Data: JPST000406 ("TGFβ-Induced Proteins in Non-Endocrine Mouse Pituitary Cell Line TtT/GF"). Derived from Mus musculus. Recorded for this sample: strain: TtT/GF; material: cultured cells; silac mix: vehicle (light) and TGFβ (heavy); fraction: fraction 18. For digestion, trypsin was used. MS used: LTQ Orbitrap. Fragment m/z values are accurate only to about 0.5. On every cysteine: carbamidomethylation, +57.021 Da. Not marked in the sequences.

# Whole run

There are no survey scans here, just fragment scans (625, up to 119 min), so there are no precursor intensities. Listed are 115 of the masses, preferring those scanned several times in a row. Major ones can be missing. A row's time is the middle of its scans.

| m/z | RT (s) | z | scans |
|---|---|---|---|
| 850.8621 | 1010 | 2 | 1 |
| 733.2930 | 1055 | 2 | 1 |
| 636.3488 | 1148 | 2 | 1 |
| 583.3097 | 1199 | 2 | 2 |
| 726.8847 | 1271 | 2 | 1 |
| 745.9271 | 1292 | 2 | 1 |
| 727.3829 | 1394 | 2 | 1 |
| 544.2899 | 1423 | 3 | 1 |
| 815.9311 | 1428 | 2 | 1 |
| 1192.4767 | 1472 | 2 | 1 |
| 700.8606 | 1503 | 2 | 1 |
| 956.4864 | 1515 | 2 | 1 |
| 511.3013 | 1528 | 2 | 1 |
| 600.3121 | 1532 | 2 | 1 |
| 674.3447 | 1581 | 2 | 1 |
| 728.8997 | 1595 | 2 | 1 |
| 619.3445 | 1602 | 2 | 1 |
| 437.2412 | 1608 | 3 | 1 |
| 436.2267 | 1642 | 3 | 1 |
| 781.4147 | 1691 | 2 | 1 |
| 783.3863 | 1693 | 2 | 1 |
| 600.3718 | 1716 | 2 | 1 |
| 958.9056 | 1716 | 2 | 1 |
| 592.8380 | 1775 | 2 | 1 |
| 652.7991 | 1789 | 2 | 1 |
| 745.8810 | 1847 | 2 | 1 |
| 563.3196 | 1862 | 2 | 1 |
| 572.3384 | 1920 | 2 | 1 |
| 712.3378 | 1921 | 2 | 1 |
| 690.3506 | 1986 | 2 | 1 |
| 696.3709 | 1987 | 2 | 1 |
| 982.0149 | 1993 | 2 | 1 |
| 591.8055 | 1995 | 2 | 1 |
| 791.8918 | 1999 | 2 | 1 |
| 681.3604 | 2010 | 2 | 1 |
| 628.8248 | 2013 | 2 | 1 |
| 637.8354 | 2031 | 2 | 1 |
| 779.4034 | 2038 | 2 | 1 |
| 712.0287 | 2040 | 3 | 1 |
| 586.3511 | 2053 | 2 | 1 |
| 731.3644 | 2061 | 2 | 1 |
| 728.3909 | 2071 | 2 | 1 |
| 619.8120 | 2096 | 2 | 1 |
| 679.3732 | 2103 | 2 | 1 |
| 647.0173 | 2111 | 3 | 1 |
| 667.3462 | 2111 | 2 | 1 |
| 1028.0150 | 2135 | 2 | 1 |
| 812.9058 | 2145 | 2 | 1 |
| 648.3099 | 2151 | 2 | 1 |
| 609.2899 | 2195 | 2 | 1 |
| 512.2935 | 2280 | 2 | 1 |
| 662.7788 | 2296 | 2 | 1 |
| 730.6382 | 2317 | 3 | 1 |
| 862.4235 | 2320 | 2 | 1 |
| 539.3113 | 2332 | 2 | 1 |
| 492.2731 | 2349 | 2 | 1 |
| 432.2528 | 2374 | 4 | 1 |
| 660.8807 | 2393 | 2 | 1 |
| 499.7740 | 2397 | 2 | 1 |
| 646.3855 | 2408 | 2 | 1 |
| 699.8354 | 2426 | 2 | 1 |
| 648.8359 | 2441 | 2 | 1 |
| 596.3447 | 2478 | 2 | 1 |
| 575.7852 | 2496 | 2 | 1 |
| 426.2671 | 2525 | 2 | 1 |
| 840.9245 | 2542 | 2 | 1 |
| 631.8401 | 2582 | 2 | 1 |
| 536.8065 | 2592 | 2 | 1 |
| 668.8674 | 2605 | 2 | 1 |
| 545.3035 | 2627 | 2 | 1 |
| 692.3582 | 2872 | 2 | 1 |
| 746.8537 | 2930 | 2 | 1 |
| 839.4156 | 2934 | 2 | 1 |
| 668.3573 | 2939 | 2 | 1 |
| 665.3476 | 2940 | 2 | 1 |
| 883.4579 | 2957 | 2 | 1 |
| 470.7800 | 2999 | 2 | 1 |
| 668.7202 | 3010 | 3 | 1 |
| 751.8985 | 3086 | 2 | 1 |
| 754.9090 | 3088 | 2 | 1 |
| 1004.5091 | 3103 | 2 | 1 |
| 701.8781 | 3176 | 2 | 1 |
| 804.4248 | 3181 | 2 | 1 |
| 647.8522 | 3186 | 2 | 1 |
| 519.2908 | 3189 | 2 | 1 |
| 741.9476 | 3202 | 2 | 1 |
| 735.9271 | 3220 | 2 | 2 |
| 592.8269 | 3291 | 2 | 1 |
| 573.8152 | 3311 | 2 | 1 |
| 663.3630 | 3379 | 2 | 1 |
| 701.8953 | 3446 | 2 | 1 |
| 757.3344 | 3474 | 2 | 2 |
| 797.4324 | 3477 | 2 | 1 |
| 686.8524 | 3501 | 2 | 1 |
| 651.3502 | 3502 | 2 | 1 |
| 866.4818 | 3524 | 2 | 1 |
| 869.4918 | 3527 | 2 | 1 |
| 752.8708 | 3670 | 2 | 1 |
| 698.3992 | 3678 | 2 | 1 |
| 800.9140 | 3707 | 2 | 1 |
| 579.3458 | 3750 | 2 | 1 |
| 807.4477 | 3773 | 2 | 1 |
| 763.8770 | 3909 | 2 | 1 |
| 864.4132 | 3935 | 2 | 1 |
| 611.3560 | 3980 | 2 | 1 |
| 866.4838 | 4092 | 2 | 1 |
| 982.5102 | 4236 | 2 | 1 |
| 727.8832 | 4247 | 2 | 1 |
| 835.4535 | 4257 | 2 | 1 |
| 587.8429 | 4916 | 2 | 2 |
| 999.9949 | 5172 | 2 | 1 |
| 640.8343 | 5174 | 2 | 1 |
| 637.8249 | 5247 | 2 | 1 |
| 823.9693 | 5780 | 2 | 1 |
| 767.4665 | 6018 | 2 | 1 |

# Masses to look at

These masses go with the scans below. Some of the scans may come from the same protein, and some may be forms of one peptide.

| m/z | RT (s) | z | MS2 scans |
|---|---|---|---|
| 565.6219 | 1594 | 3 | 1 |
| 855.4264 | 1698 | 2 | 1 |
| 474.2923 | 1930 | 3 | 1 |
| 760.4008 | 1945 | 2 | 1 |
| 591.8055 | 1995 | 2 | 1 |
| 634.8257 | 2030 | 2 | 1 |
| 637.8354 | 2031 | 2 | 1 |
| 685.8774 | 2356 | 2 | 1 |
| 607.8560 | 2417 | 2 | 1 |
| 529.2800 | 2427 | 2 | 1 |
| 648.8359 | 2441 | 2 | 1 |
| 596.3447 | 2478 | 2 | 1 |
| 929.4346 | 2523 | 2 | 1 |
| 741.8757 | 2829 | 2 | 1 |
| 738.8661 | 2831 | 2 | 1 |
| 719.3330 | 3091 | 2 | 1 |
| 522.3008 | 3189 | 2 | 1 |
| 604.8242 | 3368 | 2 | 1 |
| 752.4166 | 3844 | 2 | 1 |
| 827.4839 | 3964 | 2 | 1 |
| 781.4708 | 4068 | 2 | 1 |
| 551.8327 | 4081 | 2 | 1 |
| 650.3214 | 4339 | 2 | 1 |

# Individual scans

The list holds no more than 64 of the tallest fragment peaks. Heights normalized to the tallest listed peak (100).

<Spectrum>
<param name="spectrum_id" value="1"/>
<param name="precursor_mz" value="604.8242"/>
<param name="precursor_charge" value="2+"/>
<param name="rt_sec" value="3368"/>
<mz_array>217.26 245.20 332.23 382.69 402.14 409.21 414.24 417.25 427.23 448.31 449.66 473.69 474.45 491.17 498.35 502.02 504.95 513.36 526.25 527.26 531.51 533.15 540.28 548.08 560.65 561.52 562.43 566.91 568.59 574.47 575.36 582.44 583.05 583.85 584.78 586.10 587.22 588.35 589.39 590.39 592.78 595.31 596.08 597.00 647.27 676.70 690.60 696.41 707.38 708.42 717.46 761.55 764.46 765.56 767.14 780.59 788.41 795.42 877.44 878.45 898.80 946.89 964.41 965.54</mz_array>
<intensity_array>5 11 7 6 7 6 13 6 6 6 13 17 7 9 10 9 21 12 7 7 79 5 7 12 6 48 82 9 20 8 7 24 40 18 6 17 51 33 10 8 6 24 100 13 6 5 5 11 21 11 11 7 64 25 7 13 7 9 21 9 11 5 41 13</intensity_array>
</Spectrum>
Peptide: EGGSR[Label:13C(6)]PGGPGGIR[Label:13C(6)] (confidence 0.40); alternatively none of these (confidence 0.60)
Fragment annotation: 562.43 is y6, 540.28 is y12²⁺, 647.27 is b7, 596.08 is p-H2O²⁺

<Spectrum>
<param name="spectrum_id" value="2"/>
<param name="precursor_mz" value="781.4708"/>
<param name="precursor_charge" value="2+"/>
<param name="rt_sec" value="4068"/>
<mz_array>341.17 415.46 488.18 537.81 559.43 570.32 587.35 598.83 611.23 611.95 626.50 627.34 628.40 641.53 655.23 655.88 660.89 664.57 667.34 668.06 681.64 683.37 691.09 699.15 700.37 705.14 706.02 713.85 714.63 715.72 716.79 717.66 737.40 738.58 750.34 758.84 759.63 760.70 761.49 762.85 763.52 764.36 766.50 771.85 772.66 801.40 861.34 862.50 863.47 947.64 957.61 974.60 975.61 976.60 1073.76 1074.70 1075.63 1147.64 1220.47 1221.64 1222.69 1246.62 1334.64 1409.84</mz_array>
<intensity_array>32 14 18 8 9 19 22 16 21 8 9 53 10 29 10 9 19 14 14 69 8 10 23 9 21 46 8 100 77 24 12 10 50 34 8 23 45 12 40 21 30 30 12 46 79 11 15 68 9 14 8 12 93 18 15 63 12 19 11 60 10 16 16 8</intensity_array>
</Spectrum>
Peptide: NILFVITK[Label:13C(6)]PDVYK[Label:13C(6)] (confidence 0.99)
Fragment annotation: 627.34 is y5, 761.49 is y6, 862.50 is y7, 975.61 is y8, 1074.70 is y9, 537.81 is y9²⁺, 1221.64 is y10, 668.06 is y11²⁺, 341.17 is b3, 587.35 is b5, 700.37 is b6, 801.40 is b7, 1147.64 is b10, 1246.62 is b11, 1409.84 is b12, 957.61 is y8-H2O, 570.32 is b5-NH3, 683.37 is b6-NH3, 559.43 is a5, 488.18 is b4 or y8²⁺, 772.66 is p-H2O²⁺, 628.40 is y5+i, 863.47 is y7+i, 976.60 is y8+i, 1075.63 is y9+i, 1222.69 is y10+i

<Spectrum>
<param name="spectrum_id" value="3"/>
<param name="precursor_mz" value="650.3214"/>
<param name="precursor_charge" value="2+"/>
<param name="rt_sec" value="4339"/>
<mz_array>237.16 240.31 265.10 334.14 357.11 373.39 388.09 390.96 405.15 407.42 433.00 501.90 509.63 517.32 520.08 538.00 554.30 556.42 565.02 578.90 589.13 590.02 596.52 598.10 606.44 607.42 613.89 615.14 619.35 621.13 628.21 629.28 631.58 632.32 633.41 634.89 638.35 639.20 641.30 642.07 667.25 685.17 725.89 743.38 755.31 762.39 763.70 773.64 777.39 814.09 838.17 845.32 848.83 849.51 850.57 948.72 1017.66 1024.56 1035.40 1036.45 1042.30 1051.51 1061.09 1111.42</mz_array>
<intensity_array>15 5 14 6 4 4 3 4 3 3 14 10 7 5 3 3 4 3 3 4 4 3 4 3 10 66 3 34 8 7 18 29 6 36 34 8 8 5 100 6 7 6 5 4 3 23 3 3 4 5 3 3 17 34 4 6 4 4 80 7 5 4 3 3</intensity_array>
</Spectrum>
Peptide: TYSVSFPMFSK[Label:13C(6)] (confidence 0.99)
Fragment annotation: 240.31 is y2, 615.14 is y5, 762.39 is y6, 849.51 is y7, 1035.40 is y9, 265.10 is b2, 685.17 is b6, 334.14 is b3-H2O, 433.00 is b4-H2O, 667.25 is b6-H2O, 237.16 is a2, 641.30 is p-H2O²⁺, 850.57 is y7+i, 1036.45 is y9+i

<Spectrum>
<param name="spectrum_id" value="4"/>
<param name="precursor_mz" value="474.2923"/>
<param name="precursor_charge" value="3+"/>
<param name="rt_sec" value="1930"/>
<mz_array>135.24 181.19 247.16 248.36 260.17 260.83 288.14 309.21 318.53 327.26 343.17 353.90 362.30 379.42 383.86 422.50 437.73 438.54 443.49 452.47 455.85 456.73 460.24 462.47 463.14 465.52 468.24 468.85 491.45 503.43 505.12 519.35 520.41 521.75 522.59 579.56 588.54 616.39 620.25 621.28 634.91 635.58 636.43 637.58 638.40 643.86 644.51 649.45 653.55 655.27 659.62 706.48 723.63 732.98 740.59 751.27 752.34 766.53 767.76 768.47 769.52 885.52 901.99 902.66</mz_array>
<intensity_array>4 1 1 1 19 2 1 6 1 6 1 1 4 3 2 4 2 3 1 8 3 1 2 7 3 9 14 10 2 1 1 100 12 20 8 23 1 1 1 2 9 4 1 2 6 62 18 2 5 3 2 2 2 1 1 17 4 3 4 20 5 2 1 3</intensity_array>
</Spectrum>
Peptide: K[Label:13C(6)]EDLYLK[Label:13C(6)]PIQR[Label:13C(6)] (confidence 0.99)
Fragment annotation: 309.21 is y2, 519.35 is y4, 260.17 is y4²⁺, 653.55 is y5, 327.26 is y5²⁺, 766.53 is y6, 465.52 is y7²⁺, 521.75 is y8²⁺, 579.56 is y9²⁺, 643.86 is y10²⁺, 655.27 is b5, 768.47 is b6, 902.66 is b7, 634.91 is y10-H2O²⁺, 362.30 is b3-NH3, 638.40 is b5-NH3, 885.52 is b7-NH3, 468.24 is p-H2O³⁺, 520.41 is y4+i, 769.52 is b6+i

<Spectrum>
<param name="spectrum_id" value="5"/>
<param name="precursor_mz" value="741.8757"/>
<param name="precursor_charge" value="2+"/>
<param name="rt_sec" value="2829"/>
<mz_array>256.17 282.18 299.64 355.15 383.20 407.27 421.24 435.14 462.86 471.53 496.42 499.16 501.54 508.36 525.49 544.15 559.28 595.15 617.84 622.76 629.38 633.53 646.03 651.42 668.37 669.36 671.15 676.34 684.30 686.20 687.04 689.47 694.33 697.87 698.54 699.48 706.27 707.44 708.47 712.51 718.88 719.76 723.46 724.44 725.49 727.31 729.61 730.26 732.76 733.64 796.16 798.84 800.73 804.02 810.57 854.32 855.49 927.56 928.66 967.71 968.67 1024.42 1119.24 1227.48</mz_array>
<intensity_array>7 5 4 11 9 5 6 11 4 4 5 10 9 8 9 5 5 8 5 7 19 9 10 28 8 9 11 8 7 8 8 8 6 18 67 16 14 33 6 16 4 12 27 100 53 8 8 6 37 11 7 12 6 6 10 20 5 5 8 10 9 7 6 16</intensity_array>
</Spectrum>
Peptide: AGQCVIGLQMGTNK[Label:13C(6)] (confidence 0.65); alternatively none of these (confidence 0.35)
Fragment annotation: 684.30 is y6, 854.32 is y8, 967.71 is y9, 706.27 is y13²⁺, 629.38 is b6, 686.20 is b7, 927.56 is b9, 407.27 is y4-H2O, 499.16 is b5-NH3, 668.37 is b7-H2O, 669.36 is b7-NH3, 732.76 is p-H2O²⁺, 855.49 is y8+i

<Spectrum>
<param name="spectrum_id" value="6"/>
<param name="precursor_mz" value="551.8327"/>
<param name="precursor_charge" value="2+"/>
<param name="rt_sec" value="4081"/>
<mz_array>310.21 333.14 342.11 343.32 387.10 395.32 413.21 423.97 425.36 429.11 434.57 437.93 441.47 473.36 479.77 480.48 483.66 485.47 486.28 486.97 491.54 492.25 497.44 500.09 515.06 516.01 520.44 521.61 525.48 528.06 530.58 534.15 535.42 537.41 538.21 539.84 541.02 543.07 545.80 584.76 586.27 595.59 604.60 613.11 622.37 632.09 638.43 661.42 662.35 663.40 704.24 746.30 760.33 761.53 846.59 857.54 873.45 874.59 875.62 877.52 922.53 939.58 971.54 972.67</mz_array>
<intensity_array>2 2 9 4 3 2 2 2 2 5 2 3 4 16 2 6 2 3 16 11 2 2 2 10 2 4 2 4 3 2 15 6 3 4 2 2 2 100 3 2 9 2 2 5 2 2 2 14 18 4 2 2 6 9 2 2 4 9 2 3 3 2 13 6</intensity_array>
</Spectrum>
Peptide: LDLAVFK[Label:13C(6)]ER[Label:13C(6)] (confidence 0.85); alternatively none of these (confidence 0.15)
Fragment annotation: 761.53 is y6, 874.59 is y7, 342.11 is b3, 413.21 is b4, 922.53 is b8, 971.54 is y8-H2O, 486.28 is y8-H2O²⁺, 543.07 is p-H2O²⁺, 875.62 is y7+i

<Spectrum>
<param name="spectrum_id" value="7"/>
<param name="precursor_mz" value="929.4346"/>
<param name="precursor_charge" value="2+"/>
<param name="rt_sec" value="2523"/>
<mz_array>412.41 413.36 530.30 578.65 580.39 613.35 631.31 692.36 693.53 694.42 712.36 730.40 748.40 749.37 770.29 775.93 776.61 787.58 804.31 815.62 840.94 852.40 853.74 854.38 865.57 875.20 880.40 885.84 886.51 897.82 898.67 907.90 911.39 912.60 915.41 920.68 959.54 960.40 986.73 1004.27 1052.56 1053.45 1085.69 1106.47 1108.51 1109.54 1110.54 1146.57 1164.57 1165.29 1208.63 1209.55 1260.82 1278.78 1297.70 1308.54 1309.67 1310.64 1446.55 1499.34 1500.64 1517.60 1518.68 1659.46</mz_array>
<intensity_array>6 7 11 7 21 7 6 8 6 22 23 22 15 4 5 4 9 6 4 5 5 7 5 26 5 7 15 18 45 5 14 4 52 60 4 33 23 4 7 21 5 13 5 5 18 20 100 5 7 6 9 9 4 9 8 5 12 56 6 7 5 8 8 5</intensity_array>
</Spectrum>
Peptide: SPYTVTVGQACNPAACR[Label:13C(6)] (confidence 0.99)
Fragment annotation: 412.41 is y3, 580.39 is y5, 694.42 is y6, 854.38 is y7, 1053.45 is y9, 1110.54 is y10, 1209.55 is y11, 1310.64 is y12, 885.84 is y16²⁺, 748.40 is b7, 1164.57 is b11, 1278.78 is b12, 1446.55 is b14, 1517.60 is b15, 530.30 is b5-H2O, 631.31 is b6-H2O, 730.40 is b7-H2O, 915.41 is b9-H2O, 1146.57 is b11-H2O, 1500.64 is b15-NH3, 920.68 is p-H2O²⁺, 749.37 is b7+i, 1518.68 is b15+i

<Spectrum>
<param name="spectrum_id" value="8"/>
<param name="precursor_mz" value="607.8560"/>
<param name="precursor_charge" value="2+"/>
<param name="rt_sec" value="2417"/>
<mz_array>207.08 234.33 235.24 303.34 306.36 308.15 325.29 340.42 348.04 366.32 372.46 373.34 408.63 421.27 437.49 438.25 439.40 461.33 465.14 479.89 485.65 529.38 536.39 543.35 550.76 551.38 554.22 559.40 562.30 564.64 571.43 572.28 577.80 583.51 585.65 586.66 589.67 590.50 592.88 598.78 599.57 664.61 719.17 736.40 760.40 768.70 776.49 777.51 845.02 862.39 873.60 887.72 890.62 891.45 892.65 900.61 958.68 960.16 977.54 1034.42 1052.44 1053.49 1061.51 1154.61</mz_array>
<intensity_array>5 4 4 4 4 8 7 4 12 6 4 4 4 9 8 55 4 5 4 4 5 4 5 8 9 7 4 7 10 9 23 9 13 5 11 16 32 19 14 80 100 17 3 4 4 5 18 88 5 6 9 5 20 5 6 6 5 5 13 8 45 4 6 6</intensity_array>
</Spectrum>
Peptide: R[Label:13C(6)]CDIIIISGR[Label:13C(6)] (confidence 0.99)
Fragment annotation: 325.29 is y3, 664.61 is y6, 777.51 is y7, 892.65 is y8, 1052.44 is y9, 890.62 is b7, 977.54 is b8, 1034.42 is b9, 308.15 is y3-NH3, 873.60 is b7-NH3, 421.27 is b3-NH3 or y4-NH3, 438.25 is b3 or y4, 598.78 is p-H2O²⁺, 891.45 is b7+i, 1053.49 is y9+i

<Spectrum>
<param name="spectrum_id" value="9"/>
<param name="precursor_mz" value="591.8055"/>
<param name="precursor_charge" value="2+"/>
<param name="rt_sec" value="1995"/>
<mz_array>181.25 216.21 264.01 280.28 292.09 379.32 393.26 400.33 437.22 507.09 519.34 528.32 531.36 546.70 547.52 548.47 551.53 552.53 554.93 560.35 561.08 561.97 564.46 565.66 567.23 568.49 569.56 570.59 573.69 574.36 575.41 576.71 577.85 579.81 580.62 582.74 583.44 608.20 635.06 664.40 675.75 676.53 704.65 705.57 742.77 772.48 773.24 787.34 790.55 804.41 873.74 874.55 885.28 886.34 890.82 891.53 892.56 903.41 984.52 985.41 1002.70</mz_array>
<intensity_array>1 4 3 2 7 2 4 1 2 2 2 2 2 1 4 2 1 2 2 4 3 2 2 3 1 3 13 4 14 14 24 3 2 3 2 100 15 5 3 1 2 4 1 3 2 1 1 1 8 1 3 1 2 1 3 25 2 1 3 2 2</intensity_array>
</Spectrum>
Peptide: CMTNTPVVVR[Label:13C(6)] (confidence 0.99)
Fragment annotation: 379.32 is y3, 575.41 is y5, 676.53 is y6, 790.55 is y7, 891.53 is y8, 292.09 is b2, 393.26 is b3, 507.09 is b4, 608.20 is b5, 984.52 is b9-H2O, 264.01 is a2, 582.74 is p-H2O²⁺, 892.56 is y8+i

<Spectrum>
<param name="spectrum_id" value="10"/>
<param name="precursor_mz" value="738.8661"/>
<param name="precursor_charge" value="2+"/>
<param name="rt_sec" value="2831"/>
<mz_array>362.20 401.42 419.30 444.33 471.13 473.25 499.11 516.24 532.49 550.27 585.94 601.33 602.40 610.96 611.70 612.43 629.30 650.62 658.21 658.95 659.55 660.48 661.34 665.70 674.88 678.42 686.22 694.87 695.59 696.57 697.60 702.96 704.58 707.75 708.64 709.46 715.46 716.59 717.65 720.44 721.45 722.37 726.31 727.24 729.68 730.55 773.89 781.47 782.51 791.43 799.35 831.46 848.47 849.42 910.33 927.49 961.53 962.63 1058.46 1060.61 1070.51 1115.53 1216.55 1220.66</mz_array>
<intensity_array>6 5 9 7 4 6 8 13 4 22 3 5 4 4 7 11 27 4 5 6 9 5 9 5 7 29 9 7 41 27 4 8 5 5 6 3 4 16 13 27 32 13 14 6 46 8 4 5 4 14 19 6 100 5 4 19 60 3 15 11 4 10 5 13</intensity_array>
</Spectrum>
Peptide: AGQCVIGLQMGTNK (confidence 0.99)
Fragment annotation: 362.20 is y3, 419.30 is y4, 550.27 is y5, 678.42 is y6, 791.43 is y7, 848.47 is y8, 961.53 is y9, 1060.61 is y10, 1220.66 is y11, 610.96 is y11²⁺, 674.88 is y12²⁺, 516.24 is b5, 629.30 is b6, 686.22 is b7, 799.35 is b8, 927.49 is b9, 1058.46 is b10, 1115.53 is b11, 1216.55 is b12, 661.34 is y6-NH3, 831.46 is y8-NH3, 499.11 is b5-NH3, 612.43 is b6-NH3, 781.47 is b8-H2O, 601.33 is a6, 729.68 is p-H2O²⁺, 849.42 is y8+i, 962.63 is y9+i

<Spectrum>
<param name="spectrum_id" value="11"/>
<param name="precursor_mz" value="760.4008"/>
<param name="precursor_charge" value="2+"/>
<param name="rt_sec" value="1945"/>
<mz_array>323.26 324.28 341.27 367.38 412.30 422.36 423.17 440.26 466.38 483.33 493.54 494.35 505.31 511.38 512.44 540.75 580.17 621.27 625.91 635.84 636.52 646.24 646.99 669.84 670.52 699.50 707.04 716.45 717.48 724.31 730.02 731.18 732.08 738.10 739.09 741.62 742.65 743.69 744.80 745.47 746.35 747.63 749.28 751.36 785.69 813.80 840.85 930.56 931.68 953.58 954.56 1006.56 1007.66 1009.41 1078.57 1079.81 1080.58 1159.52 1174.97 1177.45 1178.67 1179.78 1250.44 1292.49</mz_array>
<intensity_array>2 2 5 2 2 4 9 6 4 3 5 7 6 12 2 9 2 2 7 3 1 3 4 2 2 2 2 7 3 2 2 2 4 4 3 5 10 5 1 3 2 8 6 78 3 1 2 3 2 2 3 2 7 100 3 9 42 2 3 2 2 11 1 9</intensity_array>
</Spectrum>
Peptide: QVLVAPGNAGTACAGK[Label:13C(6)] (confidence 0.99)
Fragment annotation: 1009.41 is y11, 505.31 is y11²⁺, 1080.58 is y12, 540.75 is y12²⁺, 1179.78 is y13, 646.99 is y14²⁺, 341.27 is b3, 440.26 is b4, 511.38 is b5, 1079.81 is b12, 324.28 is b3-NH3, 422.36 is b4-H2O, 493.54 is b5-H2O, 412.30 is a4, 483.33 is a5, 423.17 is b4-NH3 or y4-H2O, 1292.49 is y14 or b14-H2O, 751.36 is p-H2O²⁺

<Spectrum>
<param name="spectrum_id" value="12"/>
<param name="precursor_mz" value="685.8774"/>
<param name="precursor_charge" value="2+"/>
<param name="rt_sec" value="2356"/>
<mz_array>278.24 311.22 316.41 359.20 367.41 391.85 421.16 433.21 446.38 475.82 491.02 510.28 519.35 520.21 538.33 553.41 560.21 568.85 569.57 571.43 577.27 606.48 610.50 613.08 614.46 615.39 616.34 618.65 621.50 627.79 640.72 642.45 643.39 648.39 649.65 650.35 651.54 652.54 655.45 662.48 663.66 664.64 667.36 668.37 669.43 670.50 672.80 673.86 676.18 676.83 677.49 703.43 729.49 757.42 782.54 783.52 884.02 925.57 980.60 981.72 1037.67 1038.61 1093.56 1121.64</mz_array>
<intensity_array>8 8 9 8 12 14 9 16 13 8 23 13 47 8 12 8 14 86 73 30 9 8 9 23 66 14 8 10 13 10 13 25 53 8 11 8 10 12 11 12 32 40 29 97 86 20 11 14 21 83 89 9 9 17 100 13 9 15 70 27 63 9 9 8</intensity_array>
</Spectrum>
Peptide: SFVGPTPAPAPAPR[Label:13C(6)] (confidence 0.99)
Fragment annotation: 278.24 is y2, 446.38 is y4, 614.46 is y6, 782.54 is y8, 391.85 is y8²⁺, 980.60 is y10, 491.02 is y10²⁺, 1037.67 is y11, 519.35 is y11²⁺, 568.85 is y12²⁺, 642.45 is y13²⁺, 757.42 is b8, 925.57 is b10, 1093.56 is b12, 571.43 is b6-H2O, 668.37 is b7-H2O, 729.49 is a8, 676.83 is p-H2O²⁺, 615.39 is y6+i, 783.52 is y8+i, 981.72 is y10+i, 1038.61 is y11+i

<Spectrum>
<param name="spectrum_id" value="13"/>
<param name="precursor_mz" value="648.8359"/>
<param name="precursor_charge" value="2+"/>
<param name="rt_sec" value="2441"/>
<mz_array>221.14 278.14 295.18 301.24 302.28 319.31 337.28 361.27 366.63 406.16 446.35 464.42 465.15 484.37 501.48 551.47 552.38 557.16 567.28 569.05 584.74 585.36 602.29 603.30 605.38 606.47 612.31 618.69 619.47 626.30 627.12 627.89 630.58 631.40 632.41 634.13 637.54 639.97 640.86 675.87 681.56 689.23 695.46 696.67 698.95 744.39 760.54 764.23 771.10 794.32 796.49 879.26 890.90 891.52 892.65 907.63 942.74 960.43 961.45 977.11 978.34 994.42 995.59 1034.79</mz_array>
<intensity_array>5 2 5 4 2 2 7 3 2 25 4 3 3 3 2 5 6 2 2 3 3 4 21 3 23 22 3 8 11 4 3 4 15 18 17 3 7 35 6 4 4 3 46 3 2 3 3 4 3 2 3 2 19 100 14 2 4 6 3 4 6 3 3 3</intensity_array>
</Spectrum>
Peptide: YGGQPVPNFPSK[Label:13C(6)] (confidence 0.99)
Fragment annotation: 337.28 is y3, 484.37 is y4, 695.46 is y6, 891.52 is y8, 221.14 is b2, 278.14 is b3, 406.16 is b4, 602.29 is b6, 960.43 is b9, 319.31 is y3-H2O, 585.36 is b6-NH3, 639.97 is p-H2O²⁺, 603.30 is b6+i, 892.65 is y8+i, 961.45 is b9+i

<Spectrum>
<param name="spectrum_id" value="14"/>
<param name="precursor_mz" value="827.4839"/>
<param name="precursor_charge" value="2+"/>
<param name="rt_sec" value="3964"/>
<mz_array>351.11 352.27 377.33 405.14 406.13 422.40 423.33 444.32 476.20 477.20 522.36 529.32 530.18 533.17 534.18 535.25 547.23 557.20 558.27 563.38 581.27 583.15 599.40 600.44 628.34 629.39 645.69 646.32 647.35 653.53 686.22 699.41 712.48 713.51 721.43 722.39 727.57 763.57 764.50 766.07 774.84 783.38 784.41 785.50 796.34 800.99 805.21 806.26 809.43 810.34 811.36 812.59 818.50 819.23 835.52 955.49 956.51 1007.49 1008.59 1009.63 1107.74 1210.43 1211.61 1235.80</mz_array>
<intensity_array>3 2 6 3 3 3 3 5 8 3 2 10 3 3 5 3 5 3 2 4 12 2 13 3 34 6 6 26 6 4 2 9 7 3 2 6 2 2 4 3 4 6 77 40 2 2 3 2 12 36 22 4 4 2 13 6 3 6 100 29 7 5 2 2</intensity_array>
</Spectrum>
Peptide: TVFAGAVPVLPASPPPK[Label:13C(6)] (confidence 0.99)
Fragment annotation: 444.32 is y4, 699.41 is y7, 1008.59 is y10, 1107.74 is y11, 1235.80 is y13, 476.20 is b5, 547.23 is b6, 646.32 is b7, 955.49 is b10, 529.32 is b6-H2O, 628.34 is b7-H2O, 818.50 is p-H2O²⁺, 477.20 is b5+i, 629.39 is b7-H2O+i, 647.35 is b7+i, 956.51 is b10+i, 1009.63 is y10+i

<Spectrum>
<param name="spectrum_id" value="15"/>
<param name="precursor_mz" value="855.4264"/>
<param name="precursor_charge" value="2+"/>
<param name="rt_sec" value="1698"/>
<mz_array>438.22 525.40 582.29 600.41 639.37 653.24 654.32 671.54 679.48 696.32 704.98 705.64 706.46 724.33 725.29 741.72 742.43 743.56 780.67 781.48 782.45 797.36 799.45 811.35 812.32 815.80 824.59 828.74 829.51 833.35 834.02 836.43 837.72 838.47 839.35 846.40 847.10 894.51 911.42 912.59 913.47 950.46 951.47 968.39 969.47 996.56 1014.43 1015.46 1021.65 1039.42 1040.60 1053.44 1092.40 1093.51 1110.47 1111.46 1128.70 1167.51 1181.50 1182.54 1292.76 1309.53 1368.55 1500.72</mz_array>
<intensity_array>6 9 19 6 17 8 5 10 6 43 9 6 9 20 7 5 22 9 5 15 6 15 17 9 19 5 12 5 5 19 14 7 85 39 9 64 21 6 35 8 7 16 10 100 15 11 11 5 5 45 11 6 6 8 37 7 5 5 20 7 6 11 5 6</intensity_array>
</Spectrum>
Peptide: TSIVQAAAGGGTGGGSNNGK[Label:13C(6)] (confidence 0.99)
Fragment annotation: 438.22 is y4, 525.40 is y5, 639.37 is y7, 696.32 is y8, 797.36 is y9, 911.42 is y11, 968.39 is y12, 1039.42 is y13, 1110.47 is y14, 1181.50 is y15, 1309.53 is y16, 704.98 is y17²⁺, 600.41 is b6, 671.54 is b7, 742.43 is b8, 799.45 is b9, 913.47 is b11, 1014.43 is b12, 1128.70 is b14, 1500.72 is b18, 836.43 is y10-H2O, 894.51 is y11-NH3, 950.46 is y12-H2O, 1092.40 is y14-H2O, 1093.51 is y14-NH3, 653.24 is b7-H2O, 724.33 is b8-H2O, 781.48 is b9-H2O, 838.47 is b10-H2O, 996.56 is b12-H2O, 1053.44 is b13-H2O, 1167.51 is b15-H2O, 1368.55 is b17-H2O, 582.29 is y6 or b6-H2O, 846.40 is p-H2O²⁺, 743.56 is b8+i, 839.35 is b10-H2O+i, 912.59 is y11+i, 951.47 is y12-H2O+i, 969.47 is y12+i, 1015.46 is b12+i, 1040.60 is y13+i, 1182.54 is y15+i

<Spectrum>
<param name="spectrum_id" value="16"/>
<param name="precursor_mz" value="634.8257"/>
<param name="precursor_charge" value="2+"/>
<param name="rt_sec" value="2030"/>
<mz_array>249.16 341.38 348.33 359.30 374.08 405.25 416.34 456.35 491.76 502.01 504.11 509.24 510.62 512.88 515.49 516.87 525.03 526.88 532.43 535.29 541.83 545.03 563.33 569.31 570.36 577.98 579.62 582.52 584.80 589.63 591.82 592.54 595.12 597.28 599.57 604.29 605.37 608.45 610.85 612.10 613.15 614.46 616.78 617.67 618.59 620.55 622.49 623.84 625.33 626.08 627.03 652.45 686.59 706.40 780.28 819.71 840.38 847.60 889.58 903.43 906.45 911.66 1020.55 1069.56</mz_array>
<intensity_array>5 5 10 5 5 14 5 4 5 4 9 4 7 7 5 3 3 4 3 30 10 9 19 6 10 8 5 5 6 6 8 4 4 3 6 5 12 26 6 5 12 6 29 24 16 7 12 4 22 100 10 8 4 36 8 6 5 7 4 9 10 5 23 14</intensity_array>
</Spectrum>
Peptide: FTNSLTTVGSNK (confidence 0.99)
Fragment annotation: 348.33 is y3, 405.25 is y4, 605.37 is y6, 706.40 is y7, 906.45 is y9, 1020.55 is y10, 249.16 is b2, 563.33 is b5, 889.58 is y9-NH3, 903.43 is b9-H2O, 535.29 is a5, 626.08 is p-H2O²⁺

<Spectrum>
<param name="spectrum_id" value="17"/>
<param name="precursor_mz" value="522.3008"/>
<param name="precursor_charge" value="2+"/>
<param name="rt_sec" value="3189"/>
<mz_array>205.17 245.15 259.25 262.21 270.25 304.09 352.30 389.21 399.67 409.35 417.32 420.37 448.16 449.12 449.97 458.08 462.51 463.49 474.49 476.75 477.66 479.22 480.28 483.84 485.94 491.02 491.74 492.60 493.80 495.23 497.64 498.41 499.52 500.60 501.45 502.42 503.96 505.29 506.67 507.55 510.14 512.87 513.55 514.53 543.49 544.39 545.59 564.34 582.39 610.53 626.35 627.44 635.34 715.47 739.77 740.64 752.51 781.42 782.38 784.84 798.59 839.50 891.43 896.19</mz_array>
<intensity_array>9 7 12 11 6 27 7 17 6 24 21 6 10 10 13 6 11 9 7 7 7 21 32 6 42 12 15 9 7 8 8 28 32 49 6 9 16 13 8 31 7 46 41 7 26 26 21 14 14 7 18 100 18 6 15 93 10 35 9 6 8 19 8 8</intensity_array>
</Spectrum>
Peptide: FGVIFAGAQK[Label:13C(6)] (confidence 0.99)
Fragment annotation: 352.30 is y3, 409.35 is y4, 480.28 is y5, 627.44 is y6, 740.64 is y7, 839.50 is y8, 420.37 is y8²⁺, 205.17 is b2, 304.09 is b3, 417.32 is b4, 564.34 is b5, 635.34 is b6, 891.43 is b9, 389.21 is a4, 512.87 is p-H2O²⁺

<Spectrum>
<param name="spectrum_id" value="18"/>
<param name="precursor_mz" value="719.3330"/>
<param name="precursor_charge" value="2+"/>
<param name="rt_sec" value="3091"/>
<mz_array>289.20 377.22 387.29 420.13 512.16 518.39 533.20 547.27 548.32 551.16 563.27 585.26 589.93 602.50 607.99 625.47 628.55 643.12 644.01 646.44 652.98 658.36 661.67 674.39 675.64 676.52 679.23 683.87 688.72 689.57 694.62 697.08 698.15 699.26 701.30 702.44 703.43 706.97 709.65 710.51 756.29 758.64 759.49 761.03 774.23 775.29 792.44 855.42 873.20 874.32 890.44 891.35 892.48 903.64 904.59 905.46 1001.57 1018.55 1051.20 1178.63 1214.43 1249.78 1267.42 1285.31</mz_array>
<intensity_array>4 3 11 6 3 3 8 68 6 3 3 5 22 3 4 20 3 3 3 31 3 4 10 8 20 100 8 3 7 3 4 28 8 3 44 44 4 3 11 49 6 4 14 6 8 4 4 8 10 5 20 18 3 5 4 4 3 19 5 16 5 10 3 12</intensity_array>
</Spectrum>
Peptide: STACQMLVCYAK[Label:13C(6)] (confidence 0.99)
Fragment annotation: 387.29 is y3, 547.27 is y4, 646.44 is y5, 759.49 is y6, 890.44 is y7, 1018.55 is y8, 1178.63 is y9, 589.93 is y9²⁺, 1249.78 is y10, 625.47 is y10²⁺, 420.13 is b4, 679.23 is b6, 792.44 is b7, 1214.43 is b10, 1001.57 is y8-NH3, 774.23 is b7-H2O, 1267.42 is b11-H2O, 710.51 is p-H2O²⁺

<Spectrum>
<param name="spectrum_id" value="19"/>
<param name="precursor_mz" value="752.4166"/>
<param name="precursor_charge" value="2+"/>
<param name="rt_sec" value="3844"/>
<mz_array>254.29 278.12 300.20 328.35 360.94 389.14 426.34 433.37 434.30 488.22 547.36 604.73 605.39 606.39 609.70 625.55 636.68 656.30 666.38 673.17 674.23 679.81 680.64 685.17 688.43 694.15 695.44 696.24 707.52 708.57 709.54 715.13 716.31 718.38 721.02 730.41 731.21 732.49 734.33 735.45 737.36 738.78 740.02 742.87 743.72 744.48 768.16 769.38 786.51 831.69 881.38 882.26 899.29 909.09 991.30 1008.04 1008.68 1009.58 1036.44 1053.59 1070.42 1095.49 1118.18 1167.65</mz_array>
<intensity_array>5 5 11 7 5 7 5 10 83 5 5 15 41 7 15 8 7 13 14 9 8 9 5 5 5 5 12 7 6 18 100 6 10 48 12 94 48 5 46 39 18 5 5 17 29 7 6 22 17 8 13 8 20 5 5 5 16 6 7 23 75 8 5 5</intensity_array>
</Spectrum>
Peptide: TAICNLILGNPPSK[Label:13C(6)] (confidence 0.99)
Fragment annotation: 434.30 is y4, 605.39 is y6, 718.38 is y7, 831.69 is y8, 609.70 is y11²⁺, 666.38 is y12²⁺, 673.17 is b6, 786.51 is b7, 899.29 is b8, 1070.42 is b10, 1167.65 is b11, 656.30 is b6-NH3, 769.38 is b7-NH3, 881.38 is b8-H2O, 1053.59 is b10-NH3, 743.72 is p-H2O²⁺, 606.39 is y6+i, 882.26 is b8-H2O+i

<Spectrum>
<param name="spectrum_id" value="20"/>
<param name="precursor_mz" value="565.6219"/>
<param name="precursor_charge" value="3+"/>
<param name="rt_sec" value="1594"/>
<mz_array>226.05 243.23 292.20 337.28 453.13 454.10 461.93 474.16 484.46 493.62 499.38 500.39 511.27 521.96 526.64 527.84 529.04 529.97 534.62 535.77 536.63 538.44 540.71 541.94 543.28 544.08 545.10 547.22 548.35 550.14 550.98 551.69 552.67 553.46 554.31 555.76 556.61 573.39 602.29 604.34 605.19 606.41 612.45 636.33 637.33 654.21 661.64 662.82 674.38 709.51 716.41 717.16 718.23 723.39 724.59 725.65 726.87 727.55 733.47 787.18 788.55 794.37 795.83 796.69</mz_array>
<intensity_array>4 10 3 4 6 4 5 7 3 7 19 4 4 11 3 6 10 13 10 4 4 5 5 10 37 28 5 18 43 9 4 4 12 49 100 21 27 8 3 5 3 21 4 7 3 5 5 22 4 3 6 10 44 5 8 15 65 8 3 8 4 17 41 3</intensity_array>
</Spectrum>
Peptide: NQQITHANNTVSSFK[Label:13C(6)] (confidence 0.99)
Fragment annotation: 474.16 is y4, 573.39 is y5, 674.38 is y6, 788.55 is y7, 555.76 is y10²⁺, 606.41 is y11²⁺, 662.82 is y12²⁺, 726.87 is y13²⁺, 243.23 is b2, 511.27 is b9²⁺

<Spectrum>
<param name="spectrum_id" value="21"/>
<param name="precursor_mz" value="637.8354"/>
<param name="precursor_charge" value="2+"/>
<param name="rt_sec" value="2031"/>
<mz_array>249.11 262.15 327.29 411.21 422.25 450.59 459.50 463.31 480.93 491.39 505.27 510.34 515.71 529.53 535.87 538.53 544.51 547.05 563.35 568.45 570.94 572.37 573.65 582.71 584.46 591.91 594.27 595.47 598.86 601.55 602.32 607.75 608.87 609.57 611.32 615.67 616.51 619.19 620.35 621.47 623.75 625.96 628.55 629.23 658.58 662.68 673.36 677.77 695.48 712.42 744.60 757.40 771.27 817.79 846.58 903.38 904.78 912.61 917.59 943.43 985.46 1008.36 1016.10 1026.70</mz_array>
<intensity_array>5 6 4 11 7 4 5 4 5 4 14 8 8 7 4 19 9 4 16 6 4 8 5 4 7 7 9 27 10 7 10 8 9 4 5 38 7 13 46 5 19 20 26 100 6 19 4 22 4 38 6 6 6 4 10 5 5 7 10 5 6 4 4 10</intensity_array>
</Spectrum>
Against scan 16, this peptide measures about 6.02 Da heavier. Recurring here: that scan's b2 and b5. Shifted by that mass: that scan's y4 to 411.21, y6 to 611.32, y7 to 712.42, y9 to 912.61, y10 to 1026.70.
Peptide: FTNSLTTVGSNK[Label:13C(6)] (confidence 0.99)
Fragment annotation: 411.21 is y4, 510.34 is y5, 611.32 is y6, 712.42 is y7, 912.61 is y9, 1026.70 is y10, 249.11 is b2, 563.35 is b5, 594.27 is y6-NH3, 695.48 is y7-NH3, 422.25 is a4, 629.23 is p-H2O²⁺

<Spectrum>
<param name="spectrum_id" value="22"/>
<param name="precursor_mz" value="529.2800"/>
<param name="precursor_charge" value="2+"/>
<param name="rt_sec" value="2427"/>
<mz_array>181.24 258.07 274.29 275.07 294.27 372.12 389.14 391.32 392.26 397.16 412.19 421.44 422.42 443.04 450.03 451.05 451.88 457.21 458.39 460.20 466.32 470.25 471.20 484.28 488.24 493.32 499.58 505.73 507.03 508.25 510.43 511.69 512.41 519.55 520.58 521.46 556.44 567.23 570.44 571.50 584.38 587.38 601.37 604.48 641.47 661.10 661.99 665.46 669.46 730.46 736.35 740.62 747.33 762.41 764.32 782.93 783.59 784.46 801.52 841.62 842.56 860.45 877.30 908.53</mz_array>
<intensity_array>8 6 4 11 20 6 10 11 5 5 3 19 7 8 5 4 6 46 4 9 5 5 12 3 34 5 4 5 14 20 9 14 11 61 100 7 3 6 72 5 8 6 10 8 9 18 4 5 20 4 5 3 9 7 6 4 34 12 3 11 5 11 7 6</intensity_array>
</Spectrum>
Peptide: CNNVLYIR[Label:13C(6)] (confidence 0.99)
Fragment annotation: 181.24 is y1, 294.27 is y2, 457.21 is y3, 570.44 is y4, 669.46 is y5, 783.59 is y6, 275.07 is b2, 389.14 is b3, 488.24 is b4, 601.37 is b5, 764.32 is b6, 258.07 is b2-NH3, 372.12 is b3-NH3, 470.25 is b4-H2O, 471.20 is b4-NH3, 584.38 is b5-NH3, 747.33 is b6-NH3, 860.45 is b7-NH3, 460.20 is a4, 736.35 is a6, 520.58 is p-H2O²⁺, 458.39 is y3+i, 571.50 is y4+i, 784.46 is y6+i

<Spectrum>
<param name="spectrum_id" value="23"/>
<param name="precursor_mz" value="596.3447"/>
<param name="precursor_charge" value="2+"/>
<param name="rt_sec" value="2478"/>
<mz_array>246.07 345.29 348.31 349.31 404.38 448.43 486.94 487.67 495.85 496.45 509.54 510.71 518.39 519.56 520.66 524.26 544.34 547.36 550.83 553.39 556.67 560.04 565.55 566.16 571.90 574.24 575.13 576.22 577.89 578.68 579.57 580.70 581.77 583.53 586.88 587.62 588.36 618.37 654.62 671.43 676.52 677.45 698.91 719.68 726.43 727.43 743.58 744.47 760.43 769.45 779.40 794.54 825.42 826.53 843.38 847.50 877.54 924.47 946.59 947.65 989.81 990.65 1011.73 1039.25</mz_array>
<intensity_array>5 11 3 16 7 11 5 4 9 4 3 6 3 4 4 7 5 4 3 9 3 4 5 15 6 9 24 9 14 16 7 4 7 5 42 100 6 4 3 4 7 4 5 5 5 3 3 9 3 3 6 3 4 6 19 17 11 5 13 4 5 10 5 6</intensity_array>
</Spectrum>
Peptide: NMVQTAVVPVK[Label:13C(6)] (confidence 0.99)
Fragment annotation: 349.31 is y3, 448.43 is y4, 547.36 is y5, 618.37 is y6, 847.50 is y8, 946.59 is y9, 246.07 is b2, 345.29 is b3, 574.24 is b5, 744.47 is b7, 843.38 is b8, 726.43 is b7-H2O, 825.42 is b8-H2O, 826.53 is b8-NH3, 587.62 is p-H2O²⁺, 947.65 is y9+i

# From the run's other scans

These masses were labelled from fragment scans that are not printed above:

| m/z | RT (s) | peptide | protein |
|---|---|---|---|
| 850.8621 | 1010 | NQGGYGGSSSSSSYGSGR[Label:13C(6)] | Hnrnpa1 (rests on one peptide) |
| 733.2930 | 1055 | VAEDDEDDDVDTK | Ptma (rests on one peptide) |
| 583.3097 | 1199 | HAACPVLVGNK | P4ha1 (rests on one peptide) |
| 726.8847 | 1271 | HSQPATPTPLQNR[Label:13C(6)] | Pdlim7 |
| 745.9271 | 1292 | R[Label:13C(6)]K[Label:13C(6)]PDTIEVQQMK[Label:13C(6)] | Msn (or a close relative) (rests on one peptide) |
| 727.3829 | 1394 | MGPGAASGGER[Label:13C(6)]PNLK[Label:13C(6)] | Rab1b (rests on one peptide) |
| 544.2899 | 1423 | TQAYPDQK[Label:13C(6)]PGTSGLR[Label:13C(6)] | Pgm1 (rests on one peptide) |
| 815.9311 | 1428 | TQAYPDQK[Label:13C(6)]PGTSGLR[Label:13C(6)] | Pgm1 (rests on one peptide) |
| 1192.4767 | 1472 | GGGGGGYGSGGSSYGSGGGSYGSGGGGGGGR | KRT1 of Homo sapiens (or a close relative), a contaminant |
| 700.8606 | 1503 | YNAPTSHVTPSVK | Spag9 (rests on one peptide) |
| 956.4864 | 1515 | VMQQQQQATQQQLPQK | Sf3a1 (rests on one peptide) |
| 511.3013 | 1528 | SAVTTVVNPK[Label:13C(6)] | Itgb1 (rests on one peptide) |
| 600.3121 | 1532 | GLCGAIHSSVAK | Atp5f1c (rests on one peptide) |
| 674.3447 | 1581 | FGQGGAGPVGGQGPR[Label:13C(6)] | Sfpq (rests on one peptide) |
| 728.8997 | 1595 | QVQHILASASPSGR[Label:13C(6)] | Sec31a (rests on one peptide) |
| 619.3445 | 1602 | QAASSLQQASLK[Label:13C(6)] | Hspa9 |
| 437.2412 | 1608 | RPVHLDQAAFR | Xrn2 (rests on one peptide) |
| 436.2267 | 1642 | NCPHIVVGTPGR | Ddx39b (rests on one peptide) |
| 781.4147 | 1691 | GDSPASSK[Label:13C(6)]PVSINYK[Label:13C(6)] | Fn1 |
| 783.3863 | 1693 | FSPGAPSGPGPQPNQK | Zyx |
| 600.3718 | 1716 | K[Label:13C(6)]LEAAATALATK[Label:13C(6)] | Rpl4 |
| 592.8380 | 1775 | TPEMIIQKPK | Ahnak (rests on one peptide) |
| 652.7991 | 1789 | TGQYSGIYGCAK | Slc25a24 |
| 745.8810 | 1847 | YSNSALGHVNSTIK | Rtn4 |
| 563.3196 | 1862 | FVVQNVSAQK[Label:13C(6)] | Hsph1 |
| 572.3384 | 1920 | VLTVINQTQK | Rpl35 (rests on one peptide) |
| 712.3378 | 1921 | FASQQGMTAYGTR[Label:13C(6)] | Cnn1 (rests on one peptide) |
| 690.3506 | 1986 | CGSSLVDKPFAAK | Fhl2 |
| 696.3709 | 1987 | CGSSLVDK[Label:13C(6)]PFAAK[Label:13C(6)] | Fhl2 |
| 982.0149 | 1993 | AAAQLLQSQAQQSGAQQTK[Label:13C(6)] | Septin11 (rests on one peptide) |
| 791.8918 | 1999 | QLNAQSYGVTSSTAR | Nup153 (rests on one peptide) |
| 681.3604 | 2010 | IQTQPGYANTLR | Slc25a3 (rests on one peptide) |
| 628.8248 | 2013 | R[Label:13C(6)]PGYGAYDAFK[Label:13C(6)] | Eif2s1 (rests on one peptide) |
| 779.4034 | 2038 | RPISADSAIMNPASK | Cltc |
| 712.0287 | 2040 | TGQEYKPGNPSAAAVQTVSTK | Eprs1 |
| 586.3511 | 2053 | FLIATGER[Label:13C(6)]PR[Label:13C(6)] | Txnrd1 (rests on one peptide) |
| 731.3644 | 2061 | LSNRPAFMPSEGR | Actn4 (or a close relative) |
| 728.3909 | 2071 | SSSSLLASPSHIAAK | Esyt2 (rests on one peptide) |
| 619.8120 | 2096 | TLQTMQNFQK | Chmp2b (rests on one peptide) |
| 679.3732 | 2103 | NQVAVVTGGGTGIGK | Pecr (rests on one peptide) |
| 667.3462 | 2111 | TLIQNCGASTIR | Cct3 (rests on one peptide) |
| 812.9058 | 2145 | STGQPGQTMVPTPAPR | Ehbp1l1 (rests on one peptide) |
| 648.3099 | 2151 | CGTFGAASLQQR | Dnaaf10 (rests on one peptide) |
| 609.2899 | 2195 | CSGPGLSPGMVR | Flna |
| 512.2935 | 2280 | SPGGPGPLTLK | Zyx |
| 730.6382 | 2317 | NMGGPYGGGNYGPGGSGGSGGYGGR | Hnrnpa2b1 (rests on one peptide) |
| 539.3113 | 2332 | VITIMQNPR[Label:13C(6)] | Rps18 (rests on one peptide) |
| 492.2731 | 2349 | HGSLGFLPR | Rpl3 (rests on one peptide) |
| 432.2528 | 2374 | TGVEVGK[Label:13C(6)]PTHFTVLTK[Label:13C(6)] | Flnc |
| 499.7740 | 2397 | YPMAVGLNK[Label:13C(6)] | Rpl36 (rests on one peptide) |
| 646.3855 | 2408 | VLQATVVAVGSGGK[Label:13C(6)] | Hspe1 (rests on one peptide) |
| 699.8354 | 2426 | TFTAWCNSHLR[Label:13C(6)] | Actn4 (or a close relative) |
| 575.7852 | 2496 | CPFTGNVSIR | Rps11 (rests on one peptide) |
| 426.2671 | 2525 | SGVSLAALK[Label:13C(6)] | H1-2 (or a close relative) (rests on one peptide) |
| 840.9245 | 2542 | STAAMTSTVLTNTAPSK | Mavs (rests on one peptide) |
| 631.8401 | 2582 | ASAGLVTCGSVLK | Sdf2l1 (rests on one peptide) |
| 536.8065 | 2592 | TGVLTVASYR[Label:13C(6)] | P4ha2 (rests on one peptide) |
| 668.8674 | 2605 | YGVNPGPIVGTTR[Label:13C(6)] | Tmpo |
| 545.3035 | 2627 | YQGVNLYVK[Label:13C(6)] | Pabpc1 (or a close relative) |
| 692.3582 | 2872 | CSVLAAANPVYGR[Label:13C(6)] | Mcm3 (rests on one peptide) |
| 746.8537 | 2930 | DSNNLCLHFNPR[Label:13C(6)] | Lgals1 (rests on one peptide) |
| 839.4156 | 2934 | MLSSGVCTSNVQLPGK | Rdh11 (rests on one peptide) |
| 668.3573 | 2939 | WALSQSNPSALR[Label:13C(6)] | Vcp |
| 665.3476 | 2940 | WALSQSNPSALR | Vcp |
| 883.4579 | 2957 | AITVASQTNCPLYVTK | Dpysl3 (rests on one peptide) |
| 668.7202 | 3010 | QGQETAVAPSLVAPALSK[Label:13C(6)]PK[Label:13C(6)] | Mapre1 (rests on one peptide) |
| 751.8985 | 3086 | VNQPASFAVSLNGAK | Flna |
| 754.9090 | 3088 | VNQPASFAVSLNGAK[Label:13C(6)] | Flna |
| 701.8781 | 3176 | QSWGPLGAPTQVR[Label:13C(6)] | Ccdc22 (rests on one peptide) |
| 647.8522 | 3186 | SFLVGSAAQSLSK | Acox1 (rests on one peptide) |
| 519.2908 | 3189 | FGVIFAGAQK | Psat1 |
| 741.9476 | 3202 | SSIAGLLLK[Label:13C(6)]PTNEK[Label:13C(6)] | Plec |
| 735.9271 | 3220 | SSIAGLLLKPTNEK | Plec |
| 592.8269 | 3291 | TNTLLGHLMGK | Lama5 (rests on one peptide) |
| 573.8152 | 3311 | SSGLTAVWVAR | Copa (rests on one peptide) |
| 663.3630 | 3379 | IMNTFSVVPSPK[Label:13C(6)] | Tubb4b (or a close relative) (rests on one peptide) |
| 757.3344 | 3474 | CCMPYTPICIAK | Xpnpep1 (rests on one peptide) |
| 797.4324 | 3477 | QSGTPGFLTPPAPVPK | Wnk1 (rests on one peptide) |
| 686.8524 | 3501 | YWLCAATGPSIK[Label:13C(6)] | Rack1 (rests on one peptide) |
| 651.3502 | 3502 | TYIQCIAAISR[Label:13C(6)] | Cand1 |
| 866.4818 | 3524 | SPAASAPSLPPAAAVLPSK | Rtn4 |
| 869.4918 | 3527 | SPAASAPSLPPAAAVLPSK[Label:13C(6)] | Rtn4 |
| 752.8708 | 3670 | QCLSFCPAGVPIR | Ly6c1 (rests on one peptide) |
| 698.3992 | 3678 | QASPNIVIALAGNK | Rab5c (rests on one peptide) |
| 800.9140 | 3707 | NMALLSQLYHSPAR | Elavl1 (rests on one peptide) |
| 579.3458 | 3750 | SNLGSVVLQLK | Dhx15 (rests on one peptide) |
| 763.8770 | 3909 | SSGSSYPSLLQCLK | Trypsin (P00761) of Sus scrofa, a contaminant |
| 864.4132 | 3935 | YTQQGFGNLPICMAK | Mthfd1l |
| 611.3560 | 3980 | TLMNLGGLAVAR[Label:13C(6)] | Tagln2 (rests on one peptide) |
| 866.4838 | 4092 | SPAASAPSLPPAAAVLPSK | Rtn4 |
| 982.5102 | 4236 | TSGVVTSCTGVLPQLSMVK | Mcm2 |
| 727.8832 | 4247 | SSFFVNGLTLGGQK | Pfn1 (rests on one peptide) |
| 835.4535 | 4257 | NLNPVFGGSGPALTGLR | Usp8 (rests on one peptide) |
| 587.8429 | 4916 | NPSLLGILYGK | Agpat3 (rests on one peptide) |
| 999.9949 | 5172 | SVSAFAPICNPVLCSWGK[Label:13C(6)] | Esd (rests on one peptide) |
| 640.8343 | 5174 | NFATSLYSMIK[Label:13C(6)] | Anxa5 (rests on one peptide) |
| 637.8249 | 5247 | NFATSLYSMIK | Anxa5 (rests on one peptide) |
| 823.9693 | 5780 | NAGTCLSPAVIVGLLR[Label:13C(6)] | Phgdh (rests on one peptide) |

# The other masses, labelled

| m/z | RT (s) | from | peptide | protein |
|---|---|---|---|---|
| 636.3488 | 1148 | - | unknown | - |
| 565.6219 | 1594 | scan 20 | NQQITHANNTVSSFK[Label:13C(6)] | Hsph1 |
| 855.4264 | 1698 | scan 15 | TSIVQAAAGGGTGGGSNNGK[Label:13C(6)] | Pdlim7 |
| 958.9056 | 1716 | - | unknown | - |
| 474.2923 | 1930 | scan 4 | K[Label:13C(6)]EDLYLK[Label:13C(6)]PIQR[Label:13C(6)] | Eef2 |
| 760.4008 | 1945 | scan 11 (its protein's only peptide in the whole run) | QVLVAPGNAGTACAGK[Label:13C(6)] | Gart (rests on one peptide) |
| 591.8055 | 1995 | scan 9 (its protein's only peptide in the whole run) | CMTNTPVVVR[Label:13C(6)] | Pycr2 (or a close relative) (rests on one peptide) |
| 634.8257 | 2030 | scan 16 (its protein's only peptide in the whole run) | FTNSLTTVGSNK | Fam114a1 (rests on one peptide) |
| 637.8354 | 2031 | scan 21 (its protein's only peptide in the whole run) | FTNSLTTVGSNK[Label:13C(6)] | Fam114a1 (rests on one peptide) |
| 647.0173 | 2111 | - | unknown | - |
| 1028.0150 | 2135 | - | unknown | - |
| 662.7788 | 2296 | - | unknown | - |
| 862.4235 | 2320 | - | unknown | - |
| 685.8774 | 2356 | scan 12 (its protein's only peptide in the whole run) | SFVGPTPAPAPAPR[Label:13C(6)] | Phactr4 (rests on one peptide) |
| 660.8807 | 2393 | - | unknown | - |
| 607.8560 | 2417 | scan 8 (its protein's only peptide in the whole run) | R[Label:13C(6)]CDIIIISGR[Label:13C(6)] | Hdlbp (rests on one peptide) |
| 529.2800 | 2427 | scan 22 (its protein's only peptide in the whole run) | CNNVLYIR[Label:13C(6)] | Snrpf (rests on one peptide) |
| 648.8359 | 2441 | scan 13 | YGGQPVPNFPSK[Label:13C(6)] | Flna |
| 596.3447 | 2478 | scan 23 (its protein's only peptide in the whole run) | NMVQTAVVPVK[Label:13C(6)] | Ppp1r8 (rests on one peptide) |
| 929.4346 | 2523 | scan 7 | SPYTVTVGQACNPAACR[Label:13C(6)] | Flna |
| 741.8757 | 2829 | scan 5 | AGQCVIGLQMGTNK[Label:13C(6)] (uncertain) | Cnn2, if the peptide is right |
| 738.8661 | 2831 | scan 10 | AGQCVIGLQMGTNK | Cnn2 |
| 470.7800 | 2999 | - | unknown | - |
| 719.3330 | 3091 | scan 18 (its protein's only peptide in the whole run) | STACQMLVCYAK[Label:13C(6)] | Ipo5 (rests on one peptide) |
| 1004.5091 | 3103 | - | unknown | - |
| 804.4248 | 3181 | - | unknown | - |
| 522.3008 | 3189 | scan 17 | FGVIFAGAQK[Label:13C(6)] | Psat1 |
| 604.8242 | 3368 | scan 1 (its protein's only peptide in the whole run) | EGGSR[Label:13C(6)]PGGPGGIR[Label:13C(6)] (only a guess) | Gabrd, if the peptide is right (rests on one peptide) |
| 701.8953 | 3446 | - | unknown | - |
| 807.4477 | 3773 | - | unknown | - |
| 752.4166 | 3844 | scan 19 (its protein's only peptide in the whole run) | TAICNLILGNPPSK[Label:13C(6)] | Pno1 (rests on one peptide) |
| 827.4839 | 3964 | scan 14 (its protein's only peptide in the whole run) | TVFAGAVPVLPASPPPK[Label:13C(6)] | Eps15l1 (rests on one peptide) |
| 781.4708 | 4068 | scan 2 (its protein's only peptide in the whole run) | NILFVITK[Label:13C(6)]PDVYK[Label:13C(6)] | Naca (rests on one peptide) |
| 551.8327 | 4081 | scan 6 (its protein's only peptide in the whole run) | LDLAVFK[Label:13C(6)]ER[Label:13C(6)] | Ogdh (rests on one peptide) |
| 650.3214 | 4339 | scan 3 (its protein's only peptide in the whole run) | TYSVSFPMFSK[Label:13C(6)] | Gpx7 (rests on one peptide) |
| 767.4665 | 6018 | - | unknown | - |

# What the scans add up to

- Scans 7 and 13: 2 peptides of Filamin-A (Flna, Q8BTM8). These scans cover residues 468-484 and 1235-1246 of its 2647 residues.